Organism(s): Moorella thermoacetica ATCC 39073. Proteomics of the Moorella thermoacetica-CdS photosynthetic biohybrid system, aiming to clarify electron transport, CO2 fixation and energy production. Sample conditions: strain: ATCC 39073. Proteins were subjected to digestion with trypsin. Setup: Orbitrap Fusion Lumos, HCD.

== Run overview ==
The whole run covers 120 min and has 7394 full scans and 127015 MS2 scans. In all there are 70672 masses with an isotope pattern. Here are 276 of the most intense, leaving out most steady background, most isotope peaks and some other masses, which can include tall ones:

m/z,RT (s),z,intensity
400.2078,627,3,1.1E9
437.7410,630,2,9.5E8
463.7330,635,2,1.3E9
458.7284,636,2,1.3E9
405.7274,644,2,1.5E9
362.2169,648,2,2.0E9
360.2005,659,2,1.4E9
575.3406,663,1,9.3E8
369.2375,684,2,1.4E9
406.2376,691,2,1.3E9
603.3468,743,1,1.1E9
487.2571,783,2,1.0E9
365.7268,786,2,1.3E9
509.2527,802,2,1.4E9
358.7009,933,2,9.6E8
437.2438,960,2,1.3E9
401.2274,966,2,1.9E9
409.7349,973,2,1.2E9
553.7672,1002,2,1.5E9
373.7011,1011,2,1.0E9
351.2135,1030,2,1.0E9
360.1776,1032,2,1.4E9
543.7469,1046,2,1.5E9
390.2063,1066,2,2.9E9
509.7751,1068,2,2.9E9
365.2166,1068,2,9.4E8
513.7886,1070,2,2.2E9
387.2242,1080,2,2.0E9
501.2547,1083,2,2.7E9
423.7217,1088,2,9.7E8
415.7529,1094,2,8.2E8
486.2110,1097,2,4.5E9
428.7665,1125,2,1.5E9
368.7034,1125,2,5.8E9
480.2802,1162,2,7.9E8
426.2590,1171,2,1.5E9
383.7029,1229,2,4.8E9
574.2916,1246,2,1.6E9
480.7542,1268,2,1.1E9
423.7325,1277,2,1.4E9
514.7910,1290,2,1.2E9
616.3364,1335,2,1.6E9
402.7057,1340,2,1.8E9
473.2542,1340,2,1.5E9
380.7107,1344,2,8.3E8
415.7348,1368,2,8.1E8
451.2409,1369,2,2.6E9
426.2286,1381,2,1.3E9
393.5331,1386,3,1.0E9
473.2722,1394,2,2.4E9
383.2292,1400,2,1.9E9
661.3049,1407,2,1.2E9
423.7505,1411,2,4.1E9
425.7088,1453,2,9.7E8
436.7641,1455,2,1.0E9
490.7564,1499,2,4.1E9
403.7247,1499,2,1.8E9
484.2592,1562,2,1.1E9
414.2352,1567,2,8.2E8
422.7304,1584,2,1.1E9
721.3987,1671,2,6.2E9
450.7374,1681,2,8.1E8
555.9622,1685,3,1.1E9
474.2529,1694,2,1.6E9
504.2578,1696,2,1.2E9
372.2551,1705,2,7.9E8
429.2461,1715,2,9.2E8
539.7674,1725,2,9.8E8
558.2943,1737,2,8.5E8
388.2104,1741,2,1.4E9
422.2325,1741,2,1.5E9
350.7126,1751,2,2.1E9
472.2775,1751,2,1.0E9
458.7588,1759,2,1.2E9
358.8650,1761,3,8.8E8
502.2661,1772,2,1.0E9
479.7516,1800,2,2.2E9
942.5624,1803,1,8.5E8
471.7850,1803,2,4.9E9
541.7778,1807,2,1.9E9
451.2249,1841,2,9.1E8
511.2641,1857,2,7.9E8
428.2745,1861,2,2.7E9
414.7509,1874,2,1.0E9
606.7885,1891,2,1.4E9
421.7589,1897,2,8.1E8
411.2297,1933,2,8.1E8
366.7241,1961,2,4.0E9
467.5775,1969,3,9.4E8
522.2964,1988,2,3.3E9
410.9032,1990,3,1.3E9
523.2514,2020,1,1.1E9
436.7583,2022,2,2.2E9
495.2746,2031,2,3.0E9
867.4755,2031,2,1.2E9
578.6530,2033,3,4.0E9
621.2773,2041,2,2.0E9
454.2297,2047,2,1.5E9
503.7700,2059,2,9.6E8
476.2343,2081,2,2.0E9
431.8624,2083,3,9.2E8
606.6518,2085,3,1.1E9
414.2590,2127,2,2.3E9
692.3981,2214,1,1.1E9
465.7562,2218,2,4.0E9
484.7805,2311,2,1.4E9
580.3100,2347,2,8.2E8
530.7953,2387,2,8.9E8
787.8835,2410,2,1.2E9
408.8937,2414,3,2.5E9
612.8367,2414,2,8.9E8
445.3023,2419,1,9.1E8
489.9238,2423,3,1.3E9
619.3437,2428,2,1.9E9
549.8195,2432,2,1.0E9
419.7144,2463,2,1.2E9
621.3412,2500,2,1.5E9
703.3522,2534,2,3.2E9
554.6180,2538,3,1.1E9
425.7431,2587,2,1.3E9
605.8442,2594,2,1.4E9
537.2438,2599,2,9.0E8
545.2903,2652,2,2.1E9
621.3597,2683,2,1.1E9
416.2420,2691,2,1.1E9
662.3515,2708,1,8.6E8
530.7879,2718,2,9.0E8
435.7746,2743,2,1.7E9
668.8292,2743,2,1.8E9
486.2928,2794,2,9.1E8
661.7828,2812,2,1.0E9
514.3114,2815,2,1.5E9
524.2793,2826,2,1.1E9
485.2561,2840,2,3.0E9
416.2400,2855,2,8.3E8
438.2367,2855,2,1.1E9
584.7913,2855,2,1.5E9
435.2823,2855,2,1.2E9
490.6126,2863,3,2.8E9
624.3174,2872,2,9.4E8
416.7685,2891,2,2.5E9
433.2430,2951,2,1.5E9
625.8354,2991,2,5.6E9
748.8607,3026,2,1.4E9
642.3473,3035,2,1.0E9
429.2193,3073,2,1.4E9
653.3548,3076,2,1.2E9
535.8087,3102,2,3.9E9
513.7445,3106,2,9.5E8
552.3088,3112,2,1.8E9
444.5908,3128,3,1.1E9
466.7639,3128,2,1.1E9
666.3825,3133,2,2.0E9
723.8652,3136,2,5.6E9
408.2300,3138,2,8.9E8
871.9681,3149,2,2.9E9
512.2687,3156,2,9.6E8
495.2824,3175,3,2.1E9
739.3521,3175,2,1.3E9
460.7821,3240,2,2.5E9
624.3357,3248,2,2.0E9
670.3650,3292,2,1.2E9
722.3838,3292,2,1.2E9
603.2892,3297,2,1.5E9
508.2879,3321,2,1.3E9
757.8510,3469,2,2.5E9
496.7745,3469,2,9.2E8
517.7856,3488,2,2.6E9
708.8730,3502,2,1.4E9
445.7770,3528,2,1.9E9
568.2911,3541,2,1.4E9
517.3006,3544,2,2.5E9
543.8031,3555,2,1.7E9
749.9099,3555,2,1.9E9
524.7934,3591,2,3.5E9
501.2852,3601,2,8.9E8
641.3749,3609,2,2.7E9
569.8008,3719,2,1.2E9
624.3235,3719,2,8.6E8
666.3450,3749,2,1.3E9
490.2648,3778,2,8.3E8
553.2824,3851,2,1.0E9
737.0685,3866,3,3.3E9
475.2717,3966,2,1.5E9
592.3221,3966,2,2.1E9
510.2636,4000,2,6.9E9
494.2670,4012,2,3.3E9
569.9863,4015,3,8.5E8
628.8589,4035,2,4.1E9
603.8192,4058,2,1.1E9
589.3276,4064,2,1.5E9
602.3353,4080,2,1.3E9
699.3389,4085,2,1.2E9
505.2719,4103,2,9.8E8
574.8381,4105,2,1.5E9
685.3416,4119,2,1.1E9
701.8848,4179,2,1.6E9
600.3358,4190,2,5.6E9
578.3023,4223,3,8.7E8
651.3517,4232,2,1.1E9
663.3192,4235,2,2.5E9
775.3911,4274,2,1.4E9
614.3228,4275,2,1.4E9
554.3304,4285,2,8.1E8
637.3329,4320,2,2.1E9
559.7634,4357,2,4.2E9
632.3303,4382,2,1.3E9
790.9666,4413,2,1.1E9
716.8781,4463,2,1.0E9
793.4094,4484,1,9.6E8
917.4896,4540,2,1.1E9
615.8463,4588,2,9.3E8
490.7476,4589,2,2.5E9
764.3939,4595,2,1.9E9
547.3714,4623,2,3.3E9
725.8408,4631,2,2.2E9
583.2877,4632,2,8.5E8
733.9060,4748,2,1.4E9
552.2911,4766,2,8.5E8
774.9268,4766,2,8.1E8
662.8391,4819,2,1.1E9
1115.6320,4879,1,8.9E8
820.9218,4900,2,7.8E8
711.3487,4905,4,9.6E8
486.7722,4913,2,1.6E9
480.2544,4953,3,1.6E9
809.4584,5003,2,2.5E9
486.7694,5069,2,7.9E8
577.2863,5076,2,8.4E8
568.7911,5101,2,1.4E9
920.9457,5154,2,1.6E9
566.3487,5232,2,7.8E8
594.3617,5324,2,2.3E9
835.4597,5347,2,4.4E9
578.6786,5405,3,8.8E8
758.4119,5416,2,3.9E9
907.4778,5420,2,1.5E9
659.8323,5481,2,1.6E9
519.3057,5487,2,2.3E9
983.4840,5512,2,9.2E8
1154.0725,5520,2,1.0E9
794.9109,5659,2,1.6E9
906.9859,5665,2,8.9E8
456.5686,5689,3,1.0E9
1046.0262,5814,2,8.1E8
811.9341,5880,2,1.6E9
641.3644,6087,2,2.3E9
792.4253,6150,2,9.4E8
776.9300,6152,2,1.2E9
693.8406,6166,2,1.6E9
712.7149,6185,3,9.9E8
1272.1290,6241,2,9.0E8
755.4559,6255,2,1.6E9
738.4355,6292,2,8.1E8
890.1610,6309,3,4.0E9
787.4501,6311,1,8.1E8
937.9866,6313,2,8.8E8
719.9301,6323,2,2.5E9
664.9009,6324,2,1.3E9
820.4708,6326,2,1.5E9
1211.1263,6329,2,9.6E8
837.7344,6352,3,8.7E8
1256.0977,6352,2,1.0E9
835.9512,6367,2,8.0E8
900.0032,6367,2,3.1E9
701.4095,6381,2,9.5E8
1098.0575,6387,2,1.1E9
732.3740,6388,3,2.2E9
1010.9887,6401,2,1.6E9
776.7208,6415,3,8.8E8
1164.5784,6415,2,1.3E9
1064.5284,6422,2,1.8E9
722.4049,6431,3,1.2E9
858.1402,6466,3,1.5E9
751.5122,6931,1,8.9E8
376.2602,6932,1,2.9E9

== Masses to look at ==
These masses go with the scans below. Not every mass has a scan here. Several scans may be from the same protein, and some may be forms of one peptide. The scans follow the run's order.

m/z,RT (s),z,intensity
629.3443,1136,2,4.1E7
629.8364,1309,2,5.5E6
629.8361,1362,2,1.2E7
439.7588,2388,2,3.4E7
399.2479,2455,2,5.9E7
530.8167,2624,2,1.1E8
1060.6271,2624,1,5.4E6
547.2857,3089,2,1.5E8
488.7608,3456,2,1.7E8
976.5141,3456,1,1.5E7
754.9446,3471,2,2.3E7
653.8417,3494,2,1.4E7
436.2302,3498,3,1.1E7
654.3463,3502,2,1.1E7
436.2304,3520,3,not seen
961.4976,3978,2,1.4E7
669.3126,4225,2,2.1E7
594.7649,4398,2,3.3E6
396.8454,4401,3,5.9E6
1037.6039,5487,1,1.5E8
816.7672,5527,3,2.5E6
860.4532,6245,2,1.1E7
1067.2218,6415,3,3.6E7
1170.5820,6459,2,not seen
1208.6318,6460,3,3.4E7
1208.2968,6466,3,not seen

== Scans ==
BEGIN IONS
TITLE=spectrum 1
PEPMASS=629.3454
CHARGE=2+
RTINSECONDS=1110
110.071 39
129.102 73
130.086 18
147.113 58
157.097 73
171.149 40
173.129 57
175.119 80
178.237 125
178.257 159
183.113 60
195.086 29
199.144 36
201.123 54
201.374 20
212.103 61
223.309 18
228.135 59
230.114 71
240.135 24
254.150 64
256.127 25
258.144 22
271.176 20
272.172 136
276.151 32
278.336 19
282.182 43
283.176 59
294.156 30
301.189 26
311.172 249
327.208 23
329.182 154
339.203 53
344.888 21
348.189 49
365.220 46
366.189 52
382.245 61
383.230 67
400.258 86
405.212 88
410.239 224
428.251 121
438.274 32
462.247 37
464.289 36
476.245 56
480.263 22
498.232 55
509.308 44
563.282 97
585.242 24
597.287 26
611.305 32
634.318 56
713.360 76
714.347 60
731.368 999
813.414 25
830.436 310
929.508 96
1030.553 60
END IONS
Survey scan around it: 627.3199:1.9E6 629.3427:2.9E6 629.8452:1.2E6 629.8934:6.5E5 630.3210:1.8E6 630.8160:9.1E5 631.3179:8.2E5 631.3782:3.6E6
Top candidate: VGATVVPASAGNSK
Confidence: 99%
Protein: Phenylacetate-coenzyme A ligase (Moth_2278, Q2RG74)
Fragment annotation:
  147.11 y1+
  348.19 y3+
  405.21 y4+
  476.25 y5+
  563.28 y6+
  634.32 y7+
  731.37 y8+
  366.19 y8++
  830.44 y9+
  929.51 y10+
  1030.55 y11+
  157.10 b2+
  228.14 b3+
  329.18 b4+
  428.25 b5+
  130.09 y1-NH3+
  713.36 y8-H2O+
  714.35 y8-NH3+
  813.41 y9-NH3+
  311.17 b4-H2O+
  410.24 b5-H2O+
  509.31 b6-H2O+
  129.10 a2+
  301.19 a4+
  400.26 a5+
  171.15 int. VV-CO
  173.13 int. TV-CO
  183.11 int. TV-H2O
  199.14 int. VV
  201.12 int. TV
  212.10 int. GAT-H2O
  230.11 int. GAT
  498.23 int. PASAGN

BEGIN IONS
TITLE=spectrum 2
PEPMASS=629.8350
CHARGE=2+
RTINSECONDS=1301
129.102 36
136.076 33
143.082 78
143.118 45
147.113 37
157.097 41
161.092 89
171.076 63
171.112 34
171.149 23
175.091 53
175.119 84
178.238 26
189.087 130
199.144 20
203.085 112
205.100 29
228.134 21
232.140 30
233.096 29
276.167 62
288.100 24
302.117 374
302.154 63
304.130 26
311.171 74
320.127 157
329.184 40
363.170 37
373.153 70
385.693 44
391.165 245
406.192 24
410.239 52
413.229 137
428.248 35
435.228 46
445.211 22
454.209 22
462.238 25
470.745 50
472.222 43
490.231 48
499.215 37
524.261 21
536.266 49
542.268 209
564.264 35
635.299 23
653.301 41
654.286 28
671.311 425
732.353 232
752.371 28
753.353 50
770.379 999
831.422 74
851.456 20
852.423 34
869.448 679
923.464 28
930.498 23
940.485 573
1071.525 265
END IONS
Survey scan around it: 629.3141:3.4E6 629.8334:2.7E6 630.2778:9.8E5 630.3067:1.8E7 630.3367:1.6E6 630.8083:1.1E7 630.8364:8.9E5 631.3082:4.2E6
Against scan 1, the neutral mass is about 0.98 Da heavier. Recurring here: scan 1's b2+, b3+, b4+, b5+ and y1+. Moved by the same mass: scan 1's y4+ to 406.19, y6+ to 564.26, y7+ to 635.30, y8+ to 732.35, y9+ to 831.42.
Top candidate: VGATVVPASAGN[+0.9840]SK
Confidence: 75%
Protein: Phenylacetate-coenzyme A ligase (Moth_2278, Q2RG74), if the peptide is right
Fragment annotation:
  147.11 y1+
  406.19 y4+
  564.26 y6+
  635.30 y7+
  732.35 y8+
  831.42 y9+
  930.50 y10+
  157.10 b2+
  228.13 b3+
  329.18 b4+
  428.25 b5+
  311.17 b4-H2O+
  410.24 b5-H2O+
  129.10 a2+

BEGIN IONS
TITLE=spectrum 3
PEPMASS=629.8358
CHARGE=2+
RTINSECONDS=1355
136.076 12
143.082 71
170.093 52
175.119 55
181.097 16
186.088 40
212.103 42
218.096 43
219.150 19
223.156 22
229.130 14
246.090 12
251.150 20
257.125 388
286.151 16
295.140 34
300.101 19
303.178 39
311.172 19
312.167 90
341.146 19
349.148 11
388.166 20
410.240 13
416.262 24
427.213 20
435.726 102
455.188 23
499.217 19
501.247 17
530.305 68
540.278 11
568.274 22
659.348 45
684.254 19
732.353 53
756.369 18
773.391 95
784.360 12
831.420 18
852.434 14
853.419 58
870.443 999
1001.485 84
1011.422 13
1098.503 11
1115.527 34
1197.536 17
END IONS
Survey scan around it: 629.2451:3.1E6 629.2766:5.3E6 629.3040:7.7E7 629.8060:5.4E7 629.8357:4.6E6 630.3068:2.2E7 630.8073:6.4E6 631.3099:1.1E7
Top candidate: unassigned

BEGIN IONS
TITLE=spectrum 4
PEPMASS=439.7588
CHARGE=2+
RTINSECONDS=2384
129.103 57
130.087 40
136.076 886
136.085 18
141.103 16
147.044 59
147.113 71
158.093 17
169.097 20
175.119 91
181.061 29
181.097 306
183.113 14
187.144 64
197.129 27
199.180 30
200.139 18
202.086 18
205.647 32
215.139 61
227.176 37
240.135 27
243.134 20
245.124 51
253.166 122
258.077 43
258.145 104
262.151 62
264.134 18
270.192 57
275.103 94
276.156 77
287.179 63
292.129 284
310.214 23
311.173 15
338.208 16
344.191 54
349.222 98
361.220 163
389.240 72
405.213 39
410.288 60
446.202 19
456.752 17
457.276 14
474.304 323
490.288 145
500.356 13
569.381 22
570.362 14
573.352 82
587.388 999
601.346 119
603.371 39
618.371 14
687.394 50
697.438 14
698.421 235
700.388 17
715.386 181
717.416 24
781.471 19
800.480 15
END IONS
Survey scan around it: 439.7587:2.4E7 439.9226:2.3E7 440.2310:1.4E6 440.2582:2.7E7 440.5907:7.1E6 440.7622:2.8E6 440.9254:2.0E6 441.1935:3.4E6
Top candidate: YQLIVSR
Confidence: 99%
Protein: Phenylacetate-coenzyme A ligase (Moth_2278, Q2RG74)
Fragment annotation:
  175.12 y1+
  262.15 y2+
  361.22 y3+
  474.30 y4+
  587.39 y5+
  292.13 b2+
  405.21 b3+
  158.09 y1-NH3+
  245.12 y2-NH3+
  344.19 y3-NH3+
  457.28 y4-NH3+
  569.38 y5-H2O+
  570.36 y5-NH3+
  697.44 y6-H2O+
  698.42 y6-NH3+
  349.22 y6-H2O++
  275.10 b2-NH3+
  264.13 a2+
  199.18 int. LI-CO
  227.18 int. LI
  136.08 immonium Y

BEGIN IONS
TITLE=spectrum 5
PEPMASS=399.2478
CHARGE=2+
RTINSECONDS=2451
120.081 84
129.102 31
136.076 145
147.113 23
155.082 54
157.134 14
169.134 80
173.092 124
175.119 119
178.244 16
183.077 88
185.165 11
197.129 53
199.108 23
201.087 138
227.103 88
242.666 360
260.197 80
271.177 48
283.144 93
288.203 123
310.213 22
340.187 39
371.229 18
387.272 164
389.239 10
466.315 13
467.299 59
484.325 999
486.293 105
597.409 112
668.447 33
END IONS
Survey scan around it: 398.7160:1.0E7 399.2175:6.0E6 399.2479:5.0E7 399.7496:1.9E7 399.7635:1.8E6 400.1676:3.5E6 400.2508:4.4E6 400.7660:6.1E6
Top candidate: EALPVIR
Confidence: 50%
Other possibilities: EALPVLR (50%)
I/L variants: identical fragment masses.
Protein: Phenylacetate-coenzyme A ligase (Moth_2278, Q2RG74)
Fragment annotation for the leading candidate:
  175.12 y1+
  288.20 y2+
  387.27 y3+
  484.33 y4+
  242.67 y4++
  597.41 y5+
  668.45 y6+
  201.09 b2+
  271.18 y2-NH3+
  466.32 y4-H2O+
  467.30 y4-NH3+
  183.08 b2-H2O+
  173.09 a2+
  169.13 int. PV-CO
  197.13 int. PV
  310.21 int. LPV

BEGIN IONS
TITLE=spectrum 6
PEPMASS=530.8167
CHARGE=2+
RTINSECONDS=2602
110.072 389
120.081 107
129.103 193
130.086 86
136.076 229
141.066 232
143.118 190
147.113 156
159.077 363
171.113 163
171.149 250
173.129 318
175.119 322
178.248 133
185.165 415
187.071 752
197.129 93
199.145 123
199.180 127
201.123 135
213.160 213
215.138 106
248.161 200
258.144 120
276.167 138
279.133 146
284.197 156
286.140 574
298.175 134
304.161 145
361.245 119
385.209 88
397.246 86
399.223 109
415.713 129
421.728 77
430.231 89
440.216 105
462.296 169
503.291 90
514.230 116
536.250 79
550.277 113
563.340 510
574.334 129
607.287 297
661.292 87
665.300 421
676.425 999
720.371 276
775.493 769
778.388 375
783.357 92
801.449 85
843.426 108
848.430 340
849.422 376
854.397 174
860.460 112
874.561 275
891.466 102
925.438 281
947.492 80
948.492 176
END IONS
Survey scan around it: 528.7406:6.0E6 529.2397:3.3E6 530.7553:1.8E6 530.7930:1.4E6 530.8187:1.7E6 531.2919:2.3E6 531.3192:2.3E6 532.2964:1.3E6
Top candidate: GEVVITTLTK
Confidence: 99%
Protein: Phenylacetate-coenzyme A ligase (Moth_2278, Q2RG74)
Fragment annotation:
  147.11 y1+
  248.16 y2+
  361.25 y3+
  462.30 y4+
  563.34 y5+
  676.43 y6+
  775.49 y7+
  874.56 y8+
  187.07 b2+
  286.14 b3+
  385.21 b4+
  129.10 y1-H2O+
  130.09 y1-NH3+
  159.08 a2+
  258.14 a3+
Apparently also in the isolation window: IVQIAMETR, charge 2, m/z 530.79; its peaks: y1+ 175.12, b2+ 213.16, y2+ 276.17, y4+ 536.25, y5+ 607.29, y6+ 720.37, y7+ 848.43, y8+ 947.49

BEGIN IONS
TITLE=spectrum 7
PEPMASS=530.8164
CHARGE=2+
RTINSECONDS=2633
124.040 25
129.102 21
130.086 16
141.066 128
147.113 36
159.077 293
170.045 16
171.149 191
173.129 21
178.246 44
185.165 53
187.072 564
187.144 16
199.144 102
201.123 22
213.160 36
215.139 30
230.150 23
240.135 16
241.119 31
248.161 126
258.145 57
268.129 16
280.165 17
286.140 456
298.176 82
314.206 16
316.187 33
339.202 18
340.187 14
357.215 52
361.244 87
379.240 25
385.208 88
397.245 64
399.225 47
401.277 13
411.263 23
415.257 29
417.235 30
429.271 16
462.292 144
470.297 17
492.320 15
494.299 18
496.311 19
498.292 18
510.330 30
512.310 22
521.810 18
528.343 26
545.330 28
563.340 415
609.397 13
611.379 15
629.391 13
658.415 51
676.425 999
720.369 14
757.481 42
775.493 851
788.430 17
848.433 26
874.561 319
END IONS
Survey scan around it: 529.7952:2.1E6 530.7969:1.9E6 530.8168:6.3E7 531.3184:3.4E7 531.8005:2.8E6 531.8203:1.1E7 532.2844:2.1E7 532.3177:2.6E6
The same precursor as scan 6. The peaks in common include that scan's y1+, y2+, y3+, y4+, y5+, y6+, y7+ and y8+.
Top candidate: GEVVITTLTK
Confidence: 99%
Protein: Phenylacetate-coenzyme A ligase (Moth_2278, Q2RG74)
Fragment annotation:
  147.11 y1+
  248.16 y2+
  361.24 y3+
  462.29 y4+
  563.34 y5+
  676.43 y6+
  775.49 y7+
  874.56 y8+
  187.07 b2+
  286.14 b3+
  385.21 b4+
  498.29 b5+
  129.10 y1-H2O+
  130.09 y1-NH3+
  230.15 y2-H2O+
  545.33 y5-H2O+
  658.42 y6-H2O+
  757.48 y7-H2O+
  429.27 y8-NH3++
  268.13 b3-H2O+
  159.08 a2+
  258.15 a3+
  357.22 a4+
  470.30 a5+
  521.81 precursor-H2O++
  171.15 int. VV-CO
  185.17 int. VI-CO
  187.14 int. IT-CO
  199.14 int. VV
  213.16 int. VI
  215.14 int. IT
  298.18 int. ITT-H2O
  314.21 int. VIT
  316.19 int. ITT
  415.26 int. VITT
  417.24 int. TTLT

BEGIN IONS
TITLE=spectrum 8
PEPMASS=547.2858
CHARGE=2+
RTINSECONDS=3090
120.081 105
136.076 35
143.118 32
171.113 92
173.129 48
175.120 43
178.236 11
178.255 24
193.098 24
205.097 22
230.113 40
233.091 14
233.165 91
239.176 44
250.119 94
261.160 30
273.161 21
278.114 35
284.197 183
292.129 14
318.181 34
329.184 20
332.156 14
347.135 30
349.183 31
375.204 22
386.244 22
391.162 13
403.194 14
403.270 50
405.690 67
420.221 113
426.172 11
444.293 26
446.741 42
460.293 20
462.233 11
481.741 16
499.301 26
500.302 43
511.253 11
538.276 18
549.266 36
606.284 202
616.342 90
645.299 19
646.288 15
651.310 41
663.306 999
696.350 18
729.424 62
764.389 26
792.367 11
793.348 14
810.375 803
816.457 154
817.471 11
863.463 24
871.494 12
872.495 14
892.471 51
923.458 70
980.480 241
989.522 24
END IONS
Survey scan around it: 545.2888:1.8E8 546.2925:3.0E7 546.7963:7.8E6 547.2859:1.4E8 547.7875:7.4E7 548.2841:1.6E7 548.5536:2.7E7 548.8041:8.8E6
Top candidate: LGLFGGEASSR
Confidence: 99%
Protein: Phenylacetate-coenzyme A ligase (Moth_2278, Q2RG74)
Fragment annotation:
  175.12 y1+
  349.18 y3+
  420.22 y4+
  549.27 y5+
  606.28 y6+
  663.31 y7+
  332.16 y7++
  810.38 y8+
  405.69 y8++
  923.46 y9+
  462.23 y9++
  980.48 y10+
  171.11 b2+
  284.20 b3+
  403.19 y4-NH3+
  645.30 y7-H2O+
  792.37 y8-H2O+
  793.35 y8-NH3+
  481.74 y10-H2O++
  143.12 a2+
  538.28 precursor-H2O++
  205.10 int. FG
  233.17 int. LF-CO
  261.16 int. LF
  318.18 int. GLF
  375.20 int. GLFG
  391.16 int. FGGE
  120.08 immonium F
Apparently also in the isolation window: NYSIGDVVAR, charge 2, m/z 547.29; its peaks: b2+ 278.11, y4+ 444.29, y6+ 616.34, y7+ 729.42, y8+ 816.46

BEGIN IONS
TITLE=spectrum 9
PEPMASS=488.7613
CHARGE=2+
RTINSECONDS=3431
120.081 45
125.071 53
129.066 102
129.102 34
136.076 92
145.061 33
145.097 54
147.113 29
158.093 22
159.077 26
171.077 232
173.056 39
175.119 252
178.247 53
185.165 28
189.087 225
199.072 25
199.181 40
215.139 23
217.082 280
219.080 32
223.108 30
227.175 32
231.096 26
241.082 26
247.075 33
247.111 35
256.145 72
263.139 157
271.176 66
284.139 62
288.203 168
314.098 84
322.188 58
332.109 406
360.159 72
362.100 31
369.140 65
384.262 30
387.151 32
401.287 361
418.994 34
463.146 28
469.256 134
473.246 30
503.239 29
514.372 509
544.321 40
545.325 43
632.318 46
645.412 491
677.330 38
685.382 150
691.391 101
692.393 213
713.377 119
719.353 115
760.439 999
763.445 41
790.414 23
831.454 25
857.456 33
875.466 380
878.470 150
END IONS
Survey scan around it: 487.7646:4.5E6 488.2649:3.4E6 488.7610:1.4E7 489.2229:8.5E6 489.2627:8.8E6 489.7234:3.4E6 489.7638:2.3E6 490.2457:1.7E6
Top candidate: TDDMLIIR
Confidence: 99%
Protein: Phenylacetate-coenzyme A ligase (Moth_2278, Q2RG74)
Fragment annotation:
  175.12 y1+
  288.20 y2+
  401.29 y3+
  514.37 y4+
  645.41 y5+
  760.44 y6+
  875.47 y7+
  217.08 b2+
  332.11 b3+
  463.15 b4+
  158.09 y1-NH3+
  271.18 y2-NH3+
  384.26 y3-NH3+
  857.46 y7-H2O+
  199.07 b2-H2O+
  314.10 b3-H2O+
  189.09 a2+
  199.18 int. LI-CO
  219.08 int. DM-CO
  227.18 int. LI
  247.08 int. DM
  360.16 int. DML
  362.10 int. DDM
  473.25 int. DMLI

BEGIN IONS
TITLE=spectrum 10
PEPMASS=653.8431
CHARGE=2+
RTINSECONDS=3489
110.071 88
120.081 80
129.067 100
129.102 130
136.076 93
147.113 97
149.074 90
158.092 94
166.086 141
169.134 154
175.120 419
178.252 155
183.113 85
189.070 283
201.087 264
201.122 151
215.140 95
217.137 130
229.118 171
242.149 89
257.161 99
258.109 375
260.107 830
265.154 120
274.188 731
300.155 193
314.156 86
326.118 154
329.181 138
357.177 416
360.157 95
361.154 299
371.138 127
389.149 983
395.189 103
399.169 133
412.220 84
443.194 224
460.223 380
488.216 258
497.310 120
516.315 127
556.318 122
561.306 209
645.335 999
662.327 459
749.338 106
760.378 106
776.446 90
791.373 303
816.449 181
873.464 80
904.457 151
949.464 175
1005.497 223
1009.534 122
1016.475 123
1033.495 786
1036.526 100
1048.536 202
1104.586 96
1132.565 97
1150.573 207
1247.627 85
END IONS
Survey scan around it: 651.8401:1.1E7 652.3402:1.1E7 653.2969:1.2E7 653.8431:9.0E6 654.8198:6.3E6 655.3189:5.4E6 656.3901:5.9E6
Top candidate: RNYLDELEVR
Confidence: 99%
Protein: Phenylacetate-coenzyme A ligase (Moth_2278, Q2RG74)
Fragment annotation:
  175.12 y1+
  274.19 y2+
  516.32 y4+
  760.38 y6+
  873.46 y7+
  1036.53 y8+
  1150.57 y9+
  662.33 b5+
  791.37 b6+
  904.46 b7+
  1033.50 b8+
  1132.57 b9+
  158.09 y1-NH3+
  257.16 y2-NH3+
  1016.48 b8-NH3+
  1005.50 a8+
  645.34 precursor-NH3++
  136.08 immonium Y

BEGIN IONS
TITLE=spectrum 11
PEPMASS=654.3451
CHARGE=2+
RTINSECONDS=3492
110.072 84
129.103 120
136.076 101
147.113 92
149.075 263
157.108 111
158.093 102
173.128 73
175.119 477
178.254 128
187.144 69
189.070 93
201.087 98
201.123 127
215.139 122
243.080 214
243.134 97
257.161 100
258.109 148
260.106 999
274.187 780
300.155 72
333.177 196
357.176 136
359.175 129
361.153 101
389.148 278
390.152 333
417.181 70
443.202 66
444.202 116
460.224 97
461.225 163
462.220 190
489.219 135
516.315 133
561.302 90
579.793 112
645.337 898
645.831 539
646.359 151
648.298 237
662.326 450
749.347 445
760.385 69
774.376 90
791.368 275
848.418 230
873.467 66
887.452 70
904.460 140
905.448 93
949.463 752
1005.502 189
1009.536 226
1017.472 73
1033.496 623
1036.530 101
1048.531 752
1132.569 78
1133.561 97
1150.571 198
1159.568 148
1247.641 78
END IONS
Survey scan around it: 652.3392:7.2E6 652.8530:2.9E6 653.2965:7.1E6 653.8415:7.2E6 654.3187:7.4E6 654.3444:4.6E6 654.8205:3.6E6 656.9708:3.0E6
Top candidate: RNYLDELEVR at M+1
Confidence: 99%
Protein: Phenylacetate-coenzyme A ligase (Moth_2278, Q2RG74)
Fragment annotation:
  175.12 y1+
  274.19 y2+
  516.32 y4+
  760.39 y6+
  873.47 y7+
  1036.53 y8+
  1150.57 y9+
  662.33 b5+
  791.37 b6+
  904.46 b7+
  1033.50 b8+
  1132.57 b9+
  157.11 y1-H2O+
  158.09 y1-NH3+
  257.16 y2-NH3+
  1005.50 a8+
  136.08 immonium Y

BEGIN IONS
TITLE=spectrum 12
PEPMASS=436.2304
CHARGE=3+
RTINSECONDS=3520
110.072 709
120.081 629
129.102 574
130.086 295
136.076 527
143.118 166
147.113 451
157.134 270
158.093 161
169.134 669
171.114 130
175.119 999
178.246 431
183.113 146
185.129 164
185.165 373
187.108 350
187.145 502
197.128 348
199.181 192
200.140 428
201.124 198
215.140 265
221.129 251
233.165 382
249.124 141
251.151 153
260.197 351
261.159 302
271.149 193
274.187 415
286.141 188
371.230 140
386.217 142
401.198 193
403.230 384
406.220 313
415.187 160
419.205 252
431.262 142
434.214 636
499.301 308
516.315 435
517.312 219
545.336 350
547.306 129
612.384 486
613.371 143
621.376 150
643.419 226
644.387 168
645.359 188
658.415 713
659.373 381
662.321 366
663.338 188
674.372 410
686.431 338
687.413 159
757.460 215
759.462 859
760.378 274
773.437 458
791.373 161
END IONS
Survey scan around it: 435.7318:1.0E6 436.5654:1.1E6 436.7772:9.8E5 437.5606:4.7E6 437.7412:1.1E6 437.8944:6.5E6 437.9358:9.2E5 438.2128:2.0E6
Same neutral mass as scan 10, at another charge. Shared peaks include that scan's b5+, b6+, y1+, y2+, y4+ and y6+.
Top candidate: RNYLDELEVR
Confidence: 99%
Protein: Phenylacetate-coenzyme A ligase (Moth_2278, Q2RG74)
Fragment annotation:
  175.12 y1+
  274.19 y2+
  403.23 y3+
  516.32 y4+
  645.36 y5+
  760.38 y6+
  271.15 b2+
  434.21 b3+
  547.31 b4+
  662.32 b5+
  791.37 b6+
  158.09 y1-NH3+
  406.22 a3+
  136.08 immonium Y

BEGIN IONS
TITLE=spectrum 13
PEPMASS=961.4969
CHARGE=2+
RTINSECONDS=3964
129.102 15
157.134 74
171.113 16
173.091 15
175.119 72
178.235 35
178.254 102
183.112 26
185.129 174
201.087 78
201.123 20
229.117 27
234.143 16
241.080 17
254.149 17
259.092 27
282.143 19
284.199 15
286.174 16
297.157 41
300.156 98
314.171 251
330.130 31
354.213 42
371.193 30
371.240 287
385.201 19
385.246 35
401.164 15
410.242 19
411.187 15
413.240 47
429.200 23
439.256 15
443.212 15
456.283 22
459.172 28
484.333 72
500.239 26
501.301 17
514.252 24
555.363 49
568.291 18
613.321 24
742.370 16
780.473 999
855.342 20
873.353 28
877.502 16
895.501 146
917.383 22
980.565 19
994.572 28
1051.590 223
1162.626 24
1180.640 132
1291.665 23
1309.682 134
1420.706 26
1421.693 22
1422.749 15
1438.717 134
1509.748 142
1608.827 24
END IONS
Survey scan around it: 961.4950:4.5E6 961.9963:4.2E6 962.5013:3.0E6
Top candidate: LAEVAEEEGVDPQALPVR
Confidence: 99%
Protein: Phenylacetate-coenzyme A ligase (Moth_2278, Q2RG74)
Fragment annotation:
  175.12 y1+
  371.24 y3+
  555.36 y5+
  780.47 y7+
  895.50 y8+
  994.57 y9+
  1051.59 y10+
  1180.64 y11+
  1309.68 y12+
  1438.72 y13+
  1509.75 y14+
  1608.83 y15+
  185.13 b2+
  314.17 b3+
  413.24 b4+
  613.32 b6+
  742.37 b7+
  354.21 y3-NH3+
  877.50 y8-H2O+
  1162.63 y11-H2O+
  1291.67 y12-H2O+
  1420.71 y13-H2O+
  1421.69 y13-NH3+
  157.13 a2+
  286.17 a3+
  385.25 a4+
  171.11 int. VA
  173.09 int. AE-CO
  201.09 int. AE
  201.12 int. EV-CO
  229.12 int. EV
  241.08 int. EE-H2O
  259.09 int. EE
  297.16 int. PQA
  300.16 int. AEV
  330.13 int. AEE
  371.19 int. AEVA
  401.16 int. EGVD
  410.24 int. PQAL
  429.20 int. EVAE
  459.17 int. AEEE

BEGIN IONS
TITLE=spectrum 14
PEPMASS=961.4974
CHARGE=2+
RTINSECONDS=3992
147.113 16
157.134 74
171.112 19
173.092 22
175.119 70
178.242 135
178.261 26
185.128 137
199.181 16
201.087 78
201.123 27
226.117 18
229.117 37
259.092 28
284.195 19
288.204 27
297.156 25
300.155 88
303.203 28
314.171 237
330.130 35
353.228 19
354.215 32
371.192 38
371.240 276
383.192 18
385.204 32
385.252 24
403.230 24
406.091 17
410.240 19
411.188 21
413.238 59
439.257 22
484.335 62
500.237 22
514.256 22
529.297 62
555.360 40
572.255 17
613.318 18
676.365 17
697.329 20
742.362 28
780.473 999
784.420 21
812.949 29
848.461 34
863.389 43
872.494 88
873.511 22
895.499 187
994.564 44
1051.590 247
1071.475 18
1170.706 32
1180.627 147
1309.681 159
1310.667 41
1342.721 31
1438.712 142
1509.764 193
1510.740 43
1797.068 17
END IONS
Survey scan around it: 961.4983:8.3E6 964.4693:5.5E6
Same precursor as scan 13 and at about the same time. Recurring here: that scan's y7+, y8+, y9+, y10+, y11+, y12+, y13+ and y14+.
Top candidate: LAEVAEEEGVDPQALPVR
Confidence: 99%
Protein: Phenylacetate-coenzyme A ligase (Moth_2278, Q2RG74)
Fragment annotation:
  175.12 y1+
  371.24 y3+
  555.36 y5+
  780.47 y7+
  895.50 y8+
  994.56 y9+
  1051.59 y10+
  1180.63 y11+
  1309.68 y12+
  1438.71 y13+
  1509.76 y14+
  185.13 b2+
  314.17 b3+
  413.24 b4+
  613.32 b6+
  742.36 b7+
  353.23 y3-H2O+
  354.22 y3-NH3+
  157.13 a2+
  171.11 int. VA
  173.09 int. AE-CO
  201.09 int. AE
  201.12 int. EV-CO
  226.12 int. PQ
  229.12 int. EV
  259.09 int. EE
  297.16 int. PQA
  300.16 int. AEV
  330.13 int. AEE
  371.19 int. AEVA
  410.24 int. PQAL

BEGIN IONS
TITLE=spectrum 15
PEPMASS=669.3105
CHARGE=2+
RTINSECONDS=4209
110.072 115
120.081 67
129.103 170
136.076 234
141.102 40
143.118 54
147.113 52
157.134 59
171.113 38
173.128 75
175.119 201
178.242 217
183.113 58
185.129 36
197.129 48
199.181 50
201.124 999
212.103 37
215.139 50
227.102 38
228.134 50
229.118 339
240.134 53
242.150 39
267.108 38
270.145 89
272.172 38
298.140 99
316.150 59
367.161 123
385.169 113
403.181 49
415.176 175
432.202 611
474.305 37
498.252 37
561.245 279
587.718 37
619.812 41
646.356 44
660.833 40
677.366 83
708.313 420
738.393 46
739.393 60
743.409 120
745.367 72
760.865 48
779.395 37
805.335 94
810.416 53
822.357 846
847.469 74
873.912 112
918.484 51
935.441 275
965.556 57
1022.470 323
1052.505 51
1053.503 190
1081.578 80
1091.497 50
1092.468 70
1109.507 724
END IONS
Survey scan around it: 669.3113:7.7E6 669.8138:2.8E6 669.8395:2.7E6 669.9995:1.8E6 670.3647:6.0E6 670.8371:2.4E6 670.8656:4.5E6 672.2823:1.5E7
Top candidate: DISSLNFEPC[+57.0215]R
Confidence: 99%
Protein: Phenylacetate-coenzyme A ligase (Moth_2278, Q2RG74)
Fragment annotation:
  175.12 y1+
  432.20 y3+
  561.25 y4+
  708.31 y5+
  822.36 y6+
  935.44 y7+
  1022.47 y8+
  1109.51 y9+
  229.12 b2+
  316.15 b3+
  403.18 b4+
  415.18 y3-NH3+
  805.34 y6-NH3+
  1091.50 y9-H2O+
  298.14 b3-H2O+
  385.17 b4-H2O+
  498.25 b5-H2O+
  201.12 a2+
  227.10 int. EP
  228.13 int. LN
  120.08 immonium F

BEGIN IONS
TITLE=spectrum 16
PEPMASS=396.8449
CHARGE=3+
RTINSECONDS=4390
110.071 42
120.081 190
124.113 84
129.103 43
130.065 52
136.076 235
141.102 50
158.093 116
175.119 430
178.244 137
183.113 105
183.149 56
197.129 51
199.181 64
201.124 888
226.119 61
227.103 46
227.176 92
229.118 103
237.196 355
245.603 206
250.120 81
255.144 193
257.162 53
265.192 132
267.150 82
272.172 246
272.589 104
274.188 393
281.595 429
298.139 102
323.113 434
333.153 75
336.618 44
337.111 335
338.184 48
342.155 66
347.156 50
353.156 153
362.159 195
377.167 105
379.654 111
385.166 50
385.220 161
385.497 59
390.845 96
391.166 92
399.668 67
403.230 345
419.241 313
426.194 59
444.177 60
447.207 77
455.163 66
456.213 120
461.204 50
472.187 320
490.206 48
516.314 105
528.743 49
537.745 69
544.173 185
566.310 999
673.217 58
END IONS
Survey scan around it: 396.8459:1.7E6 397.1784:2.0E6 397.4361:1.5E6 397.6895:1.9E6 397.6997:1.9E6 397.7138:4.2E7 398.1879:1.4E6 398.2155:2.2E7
Relative to scan 12, this peptide measures about 118.16 Da lighter. Recurring here: scan 12's y1+, y2+, y3+ and y4+. Moved by the same mass: that scan's b5+ to 544.17 (b4+ here), b6+ to 673.22 (b5+ here).
Top candidate: NYLDELEVR and a calcium ion in place of two protons (+37.947 Da), position not fixed by the fragments
Confidence: 90%
Protein: Phenylacetate-coenzyme A ligase (Moth_2278, Q2RG74)
Fragment annotation:
  175.12 y1+
  274.19 y2+
  403.23 y3+
  516.31 y4+
  399.67 y6++
  456.21 y7++
  537.75 y8++
  544.17 b4+
  673.22 b5+
  158.09 y1-NH3+
  257.16 y2-NH3+
  385.22 y3-H2O+
  447.21 y7-H2O++
  528.74 y8-H2O++
  250.12 a2+
  390.85 precursor-H2O+++
  391.17 precursor-NH3+++
  136.08 immonium Y

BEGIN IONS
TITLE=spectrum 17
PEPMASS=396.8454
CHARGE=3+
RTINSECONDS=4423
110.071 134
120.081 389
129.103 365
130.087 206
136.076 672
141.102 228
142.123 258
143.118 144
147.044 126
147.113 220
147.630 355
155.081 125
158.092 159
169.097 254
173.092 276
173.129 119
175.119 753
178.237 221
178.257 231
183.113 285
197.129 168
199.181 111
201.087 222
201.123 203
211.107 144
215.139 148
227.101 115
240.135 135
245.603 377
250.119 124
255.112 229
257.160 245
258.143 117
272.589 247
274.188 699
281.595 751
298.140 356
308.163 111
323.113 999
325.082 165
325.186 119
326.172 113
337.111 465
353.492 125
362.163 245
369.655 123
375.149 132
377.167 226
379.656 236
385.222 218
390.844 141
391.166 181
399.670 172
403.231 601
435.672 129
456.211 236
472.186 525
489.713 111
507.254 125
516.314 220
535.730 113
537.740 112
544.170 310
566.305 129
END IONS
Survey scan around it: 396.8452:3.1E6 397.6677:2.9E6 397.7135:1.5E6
The same precursor as scan 16. The peaks in common include scan 16's b4+, y1+, y2+, y3+, y4+, y6++, y7++ and y8++.
Top candidate: NYLDELEVR with a calcium ion in place of two protons (+37.947 Da) (unlocalised)
Confidence: 90%
Protein: Phenylacetate-coenzyme A ligase (Moth_2278, Q2RG74)
Fragment annotation:
  175.12 y1+
  274.19 y2+
  403.23 y3+
  516.31 y4+
  399.67 y6++
  456.21 y7++
  537.74 y8++
  544.17 b4+
  158.09 y1-NH3+
  257.16 y2-NH3+
  385.22 y3-H2O+
  250.12 a2+
  390.84 precursor-H2O+++
  391.17 precursor-NH3+++
  136.08 immonium Y

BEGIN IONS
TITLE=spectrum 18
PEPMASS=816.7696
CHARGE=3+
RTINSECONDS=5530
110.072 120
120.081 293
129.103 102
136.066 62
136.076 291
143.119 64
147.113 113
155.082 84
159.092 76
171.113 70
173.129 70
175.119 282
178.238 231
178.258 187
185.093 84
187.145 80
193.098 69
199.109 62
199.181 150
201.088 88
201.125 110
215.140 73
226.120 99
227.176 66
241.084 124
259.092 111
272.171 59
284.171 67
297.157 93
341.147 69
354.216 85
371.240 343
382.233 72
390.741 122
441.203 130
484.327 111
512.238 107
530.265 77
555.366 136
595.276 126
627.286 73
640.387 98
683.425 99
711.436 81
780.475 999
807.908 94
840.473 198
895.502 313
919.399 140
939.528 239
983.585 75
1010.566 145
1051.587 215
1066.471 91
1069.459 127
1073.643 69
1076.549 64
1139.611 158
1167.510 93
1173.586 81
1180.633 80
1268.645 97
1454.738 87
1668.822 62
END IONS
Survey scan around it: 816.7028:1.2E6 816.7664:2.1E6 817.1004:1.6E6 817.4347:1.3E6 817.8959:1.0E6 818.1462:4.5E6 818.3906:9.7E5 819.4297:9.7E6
Compared with scan 14, the neutral mass is about 526.31 Da heavier. The peaks in common include scan 14's y1+, y3+, y5+, y7+, y8+, y10+ and y11+. Shifted by that mass: that scan's b3+ to 840.47 (b7+ here), b4+ to 939.53 (b8+ here), b6+ to 1139.61 (b10+ here), b7+ to 1268.65 (b11+ here).
Top candidate: YILHLAEVAEEEGVDPQALPVR
Confidence: 90%
Protein: Phenylacetate-coenzyme A ligase (Moth_2278, Q2RG74)
Fragment annotation:
  175.12 y1+
  371.24 y3+
  484.33 y4+
  555.37 y5+
  683.43 y6+
  780.48 y7+
  390.74 y7++
  895.50 y8+
  1051.59 y10+
  1180.63 y11+
  640.39 b5+
  840.47 b7+
  939.53 b8+
  1010.57 b9+
  1139.61 b10+
  1268.65 b11+
  1454.74 b13+
  1668.82 b15+
  354.22 y3-NH3+
  382.23 y7-NH3++
  143.12 int. VA-CO
  171.11 int. VA
  199.18 int. IL-CO
  201.09 int. AE
  226.12 int. PQ
  227.18 int. IL
  241.08 int. EE-H2O
  259.09 int. EE
  297.16 int. PQA
  341.15 int. DPQ
  110.07 immonium H
  136.08 immonium Y

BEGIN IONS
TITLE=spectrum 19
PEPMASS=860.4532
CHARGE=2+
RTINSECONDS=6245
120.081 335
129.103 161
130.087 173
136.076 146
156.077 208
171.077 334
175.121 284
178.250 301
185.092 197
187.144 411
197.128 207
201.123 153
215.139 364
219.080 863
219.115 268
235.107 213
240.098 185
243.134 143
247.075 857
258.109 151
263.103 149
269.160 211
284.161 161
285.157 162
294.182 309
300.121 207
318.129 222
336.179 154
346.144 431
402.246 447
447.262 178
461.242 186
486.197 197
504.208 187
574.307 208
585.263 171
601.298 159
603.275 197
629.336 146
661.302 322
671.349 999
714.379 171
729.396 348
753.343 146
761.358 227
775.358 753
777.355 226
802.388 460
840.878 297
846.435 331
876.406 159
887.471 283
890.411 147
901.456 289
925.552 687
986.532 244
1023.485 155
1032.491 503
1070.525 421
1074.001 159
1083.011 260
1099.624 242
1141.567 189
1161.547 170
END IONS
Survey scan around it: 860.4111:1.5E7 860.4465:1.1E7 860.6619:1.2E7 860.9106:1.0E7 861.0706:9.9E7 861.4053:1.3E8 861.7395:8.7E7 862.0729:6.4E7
Top candidate: DFGTTVLVGTPSYILH
Confidence: 85%
Protein: Phenylacetate-coenzyme A ligase (Moth_2278, Q2RG74)
Fragment annotation:
  156.08 y1+
  269.16 y2+
  729.40 y6+
  887.47 y8+
  986.53 y9+
  1099.62 y10+
  263.10 b2+
  504.21 b5-H2O+
  603.28 b6-H2O+
  235.11 a2+
  120.08 immonium F
  136.08 immonium Y

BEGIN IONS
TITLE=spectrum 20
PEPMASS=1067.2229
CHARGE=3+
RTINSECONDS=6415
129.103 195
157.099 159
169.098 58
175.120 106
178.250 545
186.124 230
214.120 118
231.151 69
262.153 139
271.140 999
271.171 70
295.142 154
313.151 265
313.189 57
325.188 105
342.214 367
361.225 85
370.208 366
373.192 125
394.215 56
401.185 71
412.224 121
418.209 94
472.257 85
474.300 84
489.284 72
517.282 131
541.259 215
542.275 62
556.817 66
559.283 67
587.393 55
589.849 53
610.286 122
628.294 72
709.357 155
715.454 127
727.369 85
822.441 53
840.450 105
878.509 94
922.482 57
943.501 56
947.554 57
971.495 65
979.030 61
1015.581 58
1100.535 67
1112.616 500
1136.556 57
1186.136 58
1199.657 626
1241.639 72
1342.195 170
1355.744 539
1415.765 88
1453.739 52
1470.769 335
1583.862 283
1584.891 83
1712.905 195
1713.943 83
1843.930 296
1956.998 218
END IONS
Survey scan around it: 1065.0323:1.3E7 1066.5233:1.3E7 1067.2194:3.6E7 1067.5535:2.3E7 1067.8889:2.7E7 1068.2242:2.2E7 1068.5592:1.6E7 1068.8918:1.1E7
Against scan 4, the neutral mass is about 2321.14 Da heavier. Recurring here: scan 4's y1+, y2+, y3+, y4+ and y5+.
Top candidate: GVNVFPSQVESVLMEIDGVSPHYQLIVSR
Confidence: 99%
Protein: Phenylacetate-coenzyme A ligase (Moth_2278, Q2RG74)
Fragment annotation:
  175.12 y1+
  262.15 y2+
  361.23 y3+
  474.30 y4+
  587.39 y5+
  715.45 y6+
  878.51 y7+
  1015.58 y8+
  1112.62 y9+
  556.82 y9++
  1199.66 y10+
  1355.74 y12+
  1470.77 y13+
  1583.86 y14+
  1712.91 y15+
  1843.93 y16+
  922.48 y16++
  1957.00 y17+
  979.03 y17++
  1186.14 y21++
  1342.20 y24++
  157.10 b2+
  271.14 b3+
  370.21 b4+
  517.28 b5+
  1453.74 y13-NH3+
  727.37 y13-NH3++
  1241.64 y22-NH3++
  129.10 a2+
  342.21 a4+
  489.28 a5+
  186.12 int. VN-CO
  214.12 int. VN
  295.14 int. PSQ-H2O
  313.15 int. PSQ
  313.19 int. VNV
  412.22 int. PSQV
  542.28 int. HYQL
  628.29 int. PSQVES

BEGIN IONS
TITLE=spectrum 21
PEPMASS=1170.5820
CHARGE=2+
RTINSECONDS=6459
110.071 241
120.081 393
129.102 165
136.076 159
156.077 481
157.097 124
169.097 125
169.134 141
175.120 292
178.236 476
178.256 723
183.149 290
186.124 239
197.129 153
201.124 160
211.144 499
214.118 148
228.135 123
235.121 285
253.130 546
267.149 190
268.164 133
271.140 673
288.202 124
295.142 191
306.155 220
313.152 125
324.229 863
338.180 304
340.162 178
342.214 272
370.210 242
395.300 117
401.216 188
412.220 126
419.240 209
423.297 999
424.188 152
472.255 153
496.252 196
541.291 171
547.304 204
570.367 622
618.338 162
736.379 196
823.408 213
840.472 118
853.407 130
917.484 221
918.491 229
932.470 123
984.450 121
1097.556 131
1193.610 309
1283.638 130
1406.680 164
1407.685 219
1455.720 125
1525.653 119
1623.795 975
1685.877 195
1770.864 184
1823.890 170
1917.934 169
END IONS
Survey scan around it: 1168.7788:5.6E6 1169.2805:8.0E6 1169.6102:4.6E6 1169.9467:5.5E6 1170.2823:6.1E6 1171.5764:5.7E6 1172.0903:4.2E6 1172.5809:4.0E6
Compared with scan 20, the neutral mass is about 859.50 Da lighter. The peaks in common include that scan's b2+, b3+ and b4+. Moved by the same mass: that scan's y10+ to 340.16 (y3+ here), y12+ to 496.25 (y5+ here), y15+ to 853.41 (y8+ here), y16+ to 984.45 (y9+ here).
Top candidate: GVNVFPSQVESVLMEIDGVSPH
Confidence: 99%
Protein: Phenylacetate-coenzyme A ligase (Moth_2278, Q2RG74)
Fragment annotation:
  156.08 y1+
  253.13 y2+
  340.16 y3+
  496.25 y5+
  853.41 y8+
  984.45 y9+
  1283.64 y12+
  1823.89 y17+
  157.10 b2+
  271.14 b3+
  370.21 b4+
  235.12 y2-H2O+
  129.10 a2+
  342.21 a4+
  295.14 int. PSQ-H2O
  313.15 int. PSQ
  412.22 int. PSQV
  110.07 immonium H
  120.08 immonium F

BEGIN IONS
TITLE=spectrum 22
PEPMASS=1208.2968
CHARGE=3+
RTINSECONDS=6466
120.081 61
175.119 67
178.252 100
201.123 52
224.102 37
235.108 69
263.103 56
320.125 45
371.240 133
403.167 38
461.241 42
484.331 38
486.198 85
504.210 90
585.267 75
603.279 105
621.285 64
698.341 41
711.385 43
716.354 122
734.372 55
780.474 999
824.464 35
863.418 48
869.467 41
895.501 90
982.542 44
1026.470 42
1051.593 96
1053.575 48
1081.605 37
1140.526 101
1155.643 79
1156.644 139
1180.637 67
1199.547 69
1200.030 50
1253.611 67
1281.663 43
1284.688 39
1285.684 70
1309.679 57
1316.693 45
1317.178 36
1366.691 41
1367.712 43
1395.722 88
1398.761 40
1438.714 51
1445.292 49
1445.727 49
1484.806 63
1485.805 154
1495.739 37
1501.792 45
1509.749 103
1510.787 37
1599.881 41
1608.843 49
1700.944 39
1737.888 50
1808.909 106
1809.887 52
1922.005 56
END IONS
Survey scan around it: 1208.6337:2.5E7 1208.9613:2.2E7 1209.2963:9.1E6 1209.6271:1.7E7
Compared with scan 18, this peptide measures about 1174.58 Da heavier. Shared peaks include scan 18's y1+, y3+, y4+, y7+, y8+, y10+ and y11+.
Top candidate: DFGTTVLVGTPSYILHLAEVAEEEGVDPQALPVR
Confidence: 99%
Protein: Phenylacetate-coenzyme A ligase (Moth_2278, Q2RG74)
Fragment annotation:
  175.12 y1+
  371.24 y3+
  484.33 y4+
  780.47 y7+
  895.50 y8+
  1051.59 y10+
  1180.64 y11+
  1309.68 y12+
  1438.71 y13+
  1509.75 y14+
  1608.84 y15+
  1737.89 y16+
  1808.91 y17+
  1922.01 y18+
  1316.69 y24++
  1395.72 y26++
  1501.79 y28++
  263.10 b2+
  320.13 b3+
  621.29 b6+
  734.37 b7+
  403.17 b4-H2O+
  504.21 b5-H2O+
  603.28 b6-H2O+
  716.35 b7-H2O+
  235.11 a2+
  201.12 int. TV
  461.24 int. PSYI
  711.39 int. PSYILH
  120.08 immonium F

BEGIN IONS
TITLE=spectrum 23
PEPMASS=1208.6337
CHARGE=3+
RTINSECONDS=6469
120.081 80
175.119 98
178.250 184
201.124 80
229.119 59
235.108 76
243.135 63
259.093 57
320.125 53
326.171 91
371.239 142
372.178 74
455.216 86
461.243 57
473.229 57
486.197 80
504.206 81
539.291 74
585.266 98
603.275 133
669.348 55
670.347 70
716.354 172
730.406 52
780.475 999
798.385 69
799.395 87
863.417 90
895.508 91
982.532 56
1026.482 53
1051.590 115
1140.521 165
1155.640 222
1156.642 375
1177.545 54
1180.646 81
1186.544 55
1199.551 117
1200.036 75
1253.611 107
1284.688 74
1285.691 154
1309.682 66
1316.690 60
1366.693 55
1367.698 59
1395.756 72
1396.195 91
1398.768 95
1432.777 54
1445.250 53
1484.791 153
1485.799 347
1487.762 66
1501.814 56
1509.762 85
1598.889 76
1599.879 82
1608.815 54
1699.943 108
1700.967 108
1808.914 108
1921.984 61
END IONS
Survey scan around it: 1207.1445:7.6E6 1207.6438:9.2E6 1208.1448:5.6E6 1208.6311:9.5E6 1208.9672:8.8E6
Top candidate: DFGTTVLVGTPSYILHLAEVAEEEGVDPQALPVR at M+1
Confidence: 90%
Protein: Phenylacetate-coenzyme A ligase (Moth_2278, Q2RG74)
Fragment annotation:
  175.12 y1+
  371.24 y3+
  780.48 y7+
  895.51 y8+
  1051.59 y10+
  1180.65 y11+
  1309.68 y12+
  1509.76 y14+
  1608.82 y15+
  1808.91 y17+
  1921.98 y18+
  1316.69 y24++
  1445.25 y27++
  1501.81 y28++
  320.13 b3+
  504.21 b5-H2O+
  603.28 b6-H2O+
  716.35 b7-H2O+
  235.11 a2+
  461.24 int. PSYI
  120.08 immonium F

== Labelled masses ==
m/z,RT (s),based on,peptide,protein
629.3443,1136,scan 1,VGATVVPASAGNSK,Phenylacetate-coenzyme A ligase (Q2RG74)
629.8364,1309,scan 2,VGATVVPASAGN[+0.9840]SK (uncertain),"Phenylacetate-coenzyme A ligase (Q2RG74), if the peptide is right"
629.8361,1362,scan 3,unknown,-
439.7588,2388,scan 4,YQLIVSR,Phenylacetate-coenzyme A ligase (Q2RG74)
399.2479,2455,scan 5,EALPVIR (I or L uncertain),Phenylacetate-coenzyme A ligase (Q2RG74)
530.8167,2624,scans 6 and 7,GEVVITTLTK,Phenylacetate-coenzyme A ligase (Q2RG74)
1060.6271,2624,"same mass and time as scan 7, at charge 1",GEVVITTLTK,Phenylacetate-coenzyme A ligase (Q2RG74)
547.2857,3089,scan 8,LGLFGGEASSR,Phenylacetate-coenzyme A ligase (Q2RG74)
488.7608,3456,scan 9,TDDMLIIR,Phenylacetate-coenzyme A ligase (Q2RG74)
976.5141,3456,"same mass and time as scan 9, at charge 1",TDDMLIIR,Phenylacetate-coenzyme A ligase (Q2RG74)
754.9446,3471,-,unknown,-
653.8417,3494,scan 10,RNYLDELEVR,Phenylacetate-coenzyme A ligase (Q2RG74)
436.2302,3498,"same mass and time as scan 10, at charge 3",RNYLDELEVR,Phenylacetate-coenzyme A ligase (Q2RG74)
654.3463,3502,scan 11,RNYLDELEVR at M+1,Phenylacetate-coenzyme A ligase (Q2RG74)
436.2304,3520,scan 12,RNYLDELEVR,Phenylacetate-coenzyme A ligase (Q2RG74)
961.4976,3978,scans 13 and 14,LAEVAEEEGVDPQALPVR,Phenylacetate-coenzyme A ligase (Q2RG74)
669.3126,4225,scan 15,DISSLNFEPC[+57.0215]R,Phenylacetate-coenzyme A ligase (Q2RG74)
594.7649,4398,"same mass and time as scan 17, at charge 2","NYLDELEVR plus a calcium ion in place of two protons (+37.947 Da), site not determined",Phenylacetate-coenzyme A ligase (Q2RG74)
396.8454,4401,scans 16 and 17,NYLDELEVR with a calcium ion in place of two protons (+37.947 Da); the site is not settled,Phenylacetate-coenzyme A ligase (Q2RG74)
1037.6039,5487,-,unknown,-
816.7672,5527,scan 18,YILHLAEVAEEEGVDPQALPVR,Phenylacetate-coenzyme A ligase (Q2RG74)
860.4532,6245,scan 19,DFGTTVLVGTPSYILH,Phenylacetate-coenzyme A ligase (Q2RG74)
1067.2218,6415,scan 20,GVNVFPSQVESVLMEIDGVSPHYQLIVSR,Phenylacetate-coenzyme A ligase (Q2RG74)
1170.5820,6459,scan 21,GVNVFPSQVESVLMEIDGVSPH,Phenylacetate-coenzyme A ligase (Q2RG74)
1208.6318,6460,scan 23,DFGTTVLVGTPSYILHLAEVAEEEGVDPQALPVR at M+1,Phenylacetate-coenzyme A ligase (Q2RG74)
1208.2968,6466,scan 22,DFGTTVLVGTPSYILHLAEVAEEEGVDPQALPVR,Phenylacetate-coenzyme A ligase (Q2RG74)

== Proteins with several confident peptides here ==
- Scans 1, 4, 5, 6, 7, 8, 9, 10, 11, 12, 13, 14, 15, 16, 17, 18, 19, 20, 21, 22 and 23: 15 peptides of Phenylacetate-coenzyme A ligase (Moth_2278, Q2RG74). These scans cover residues 151-164, 172-216, 280-296, 301-311 and 326-372 of its 430 residues. Scan 2 may belong here too.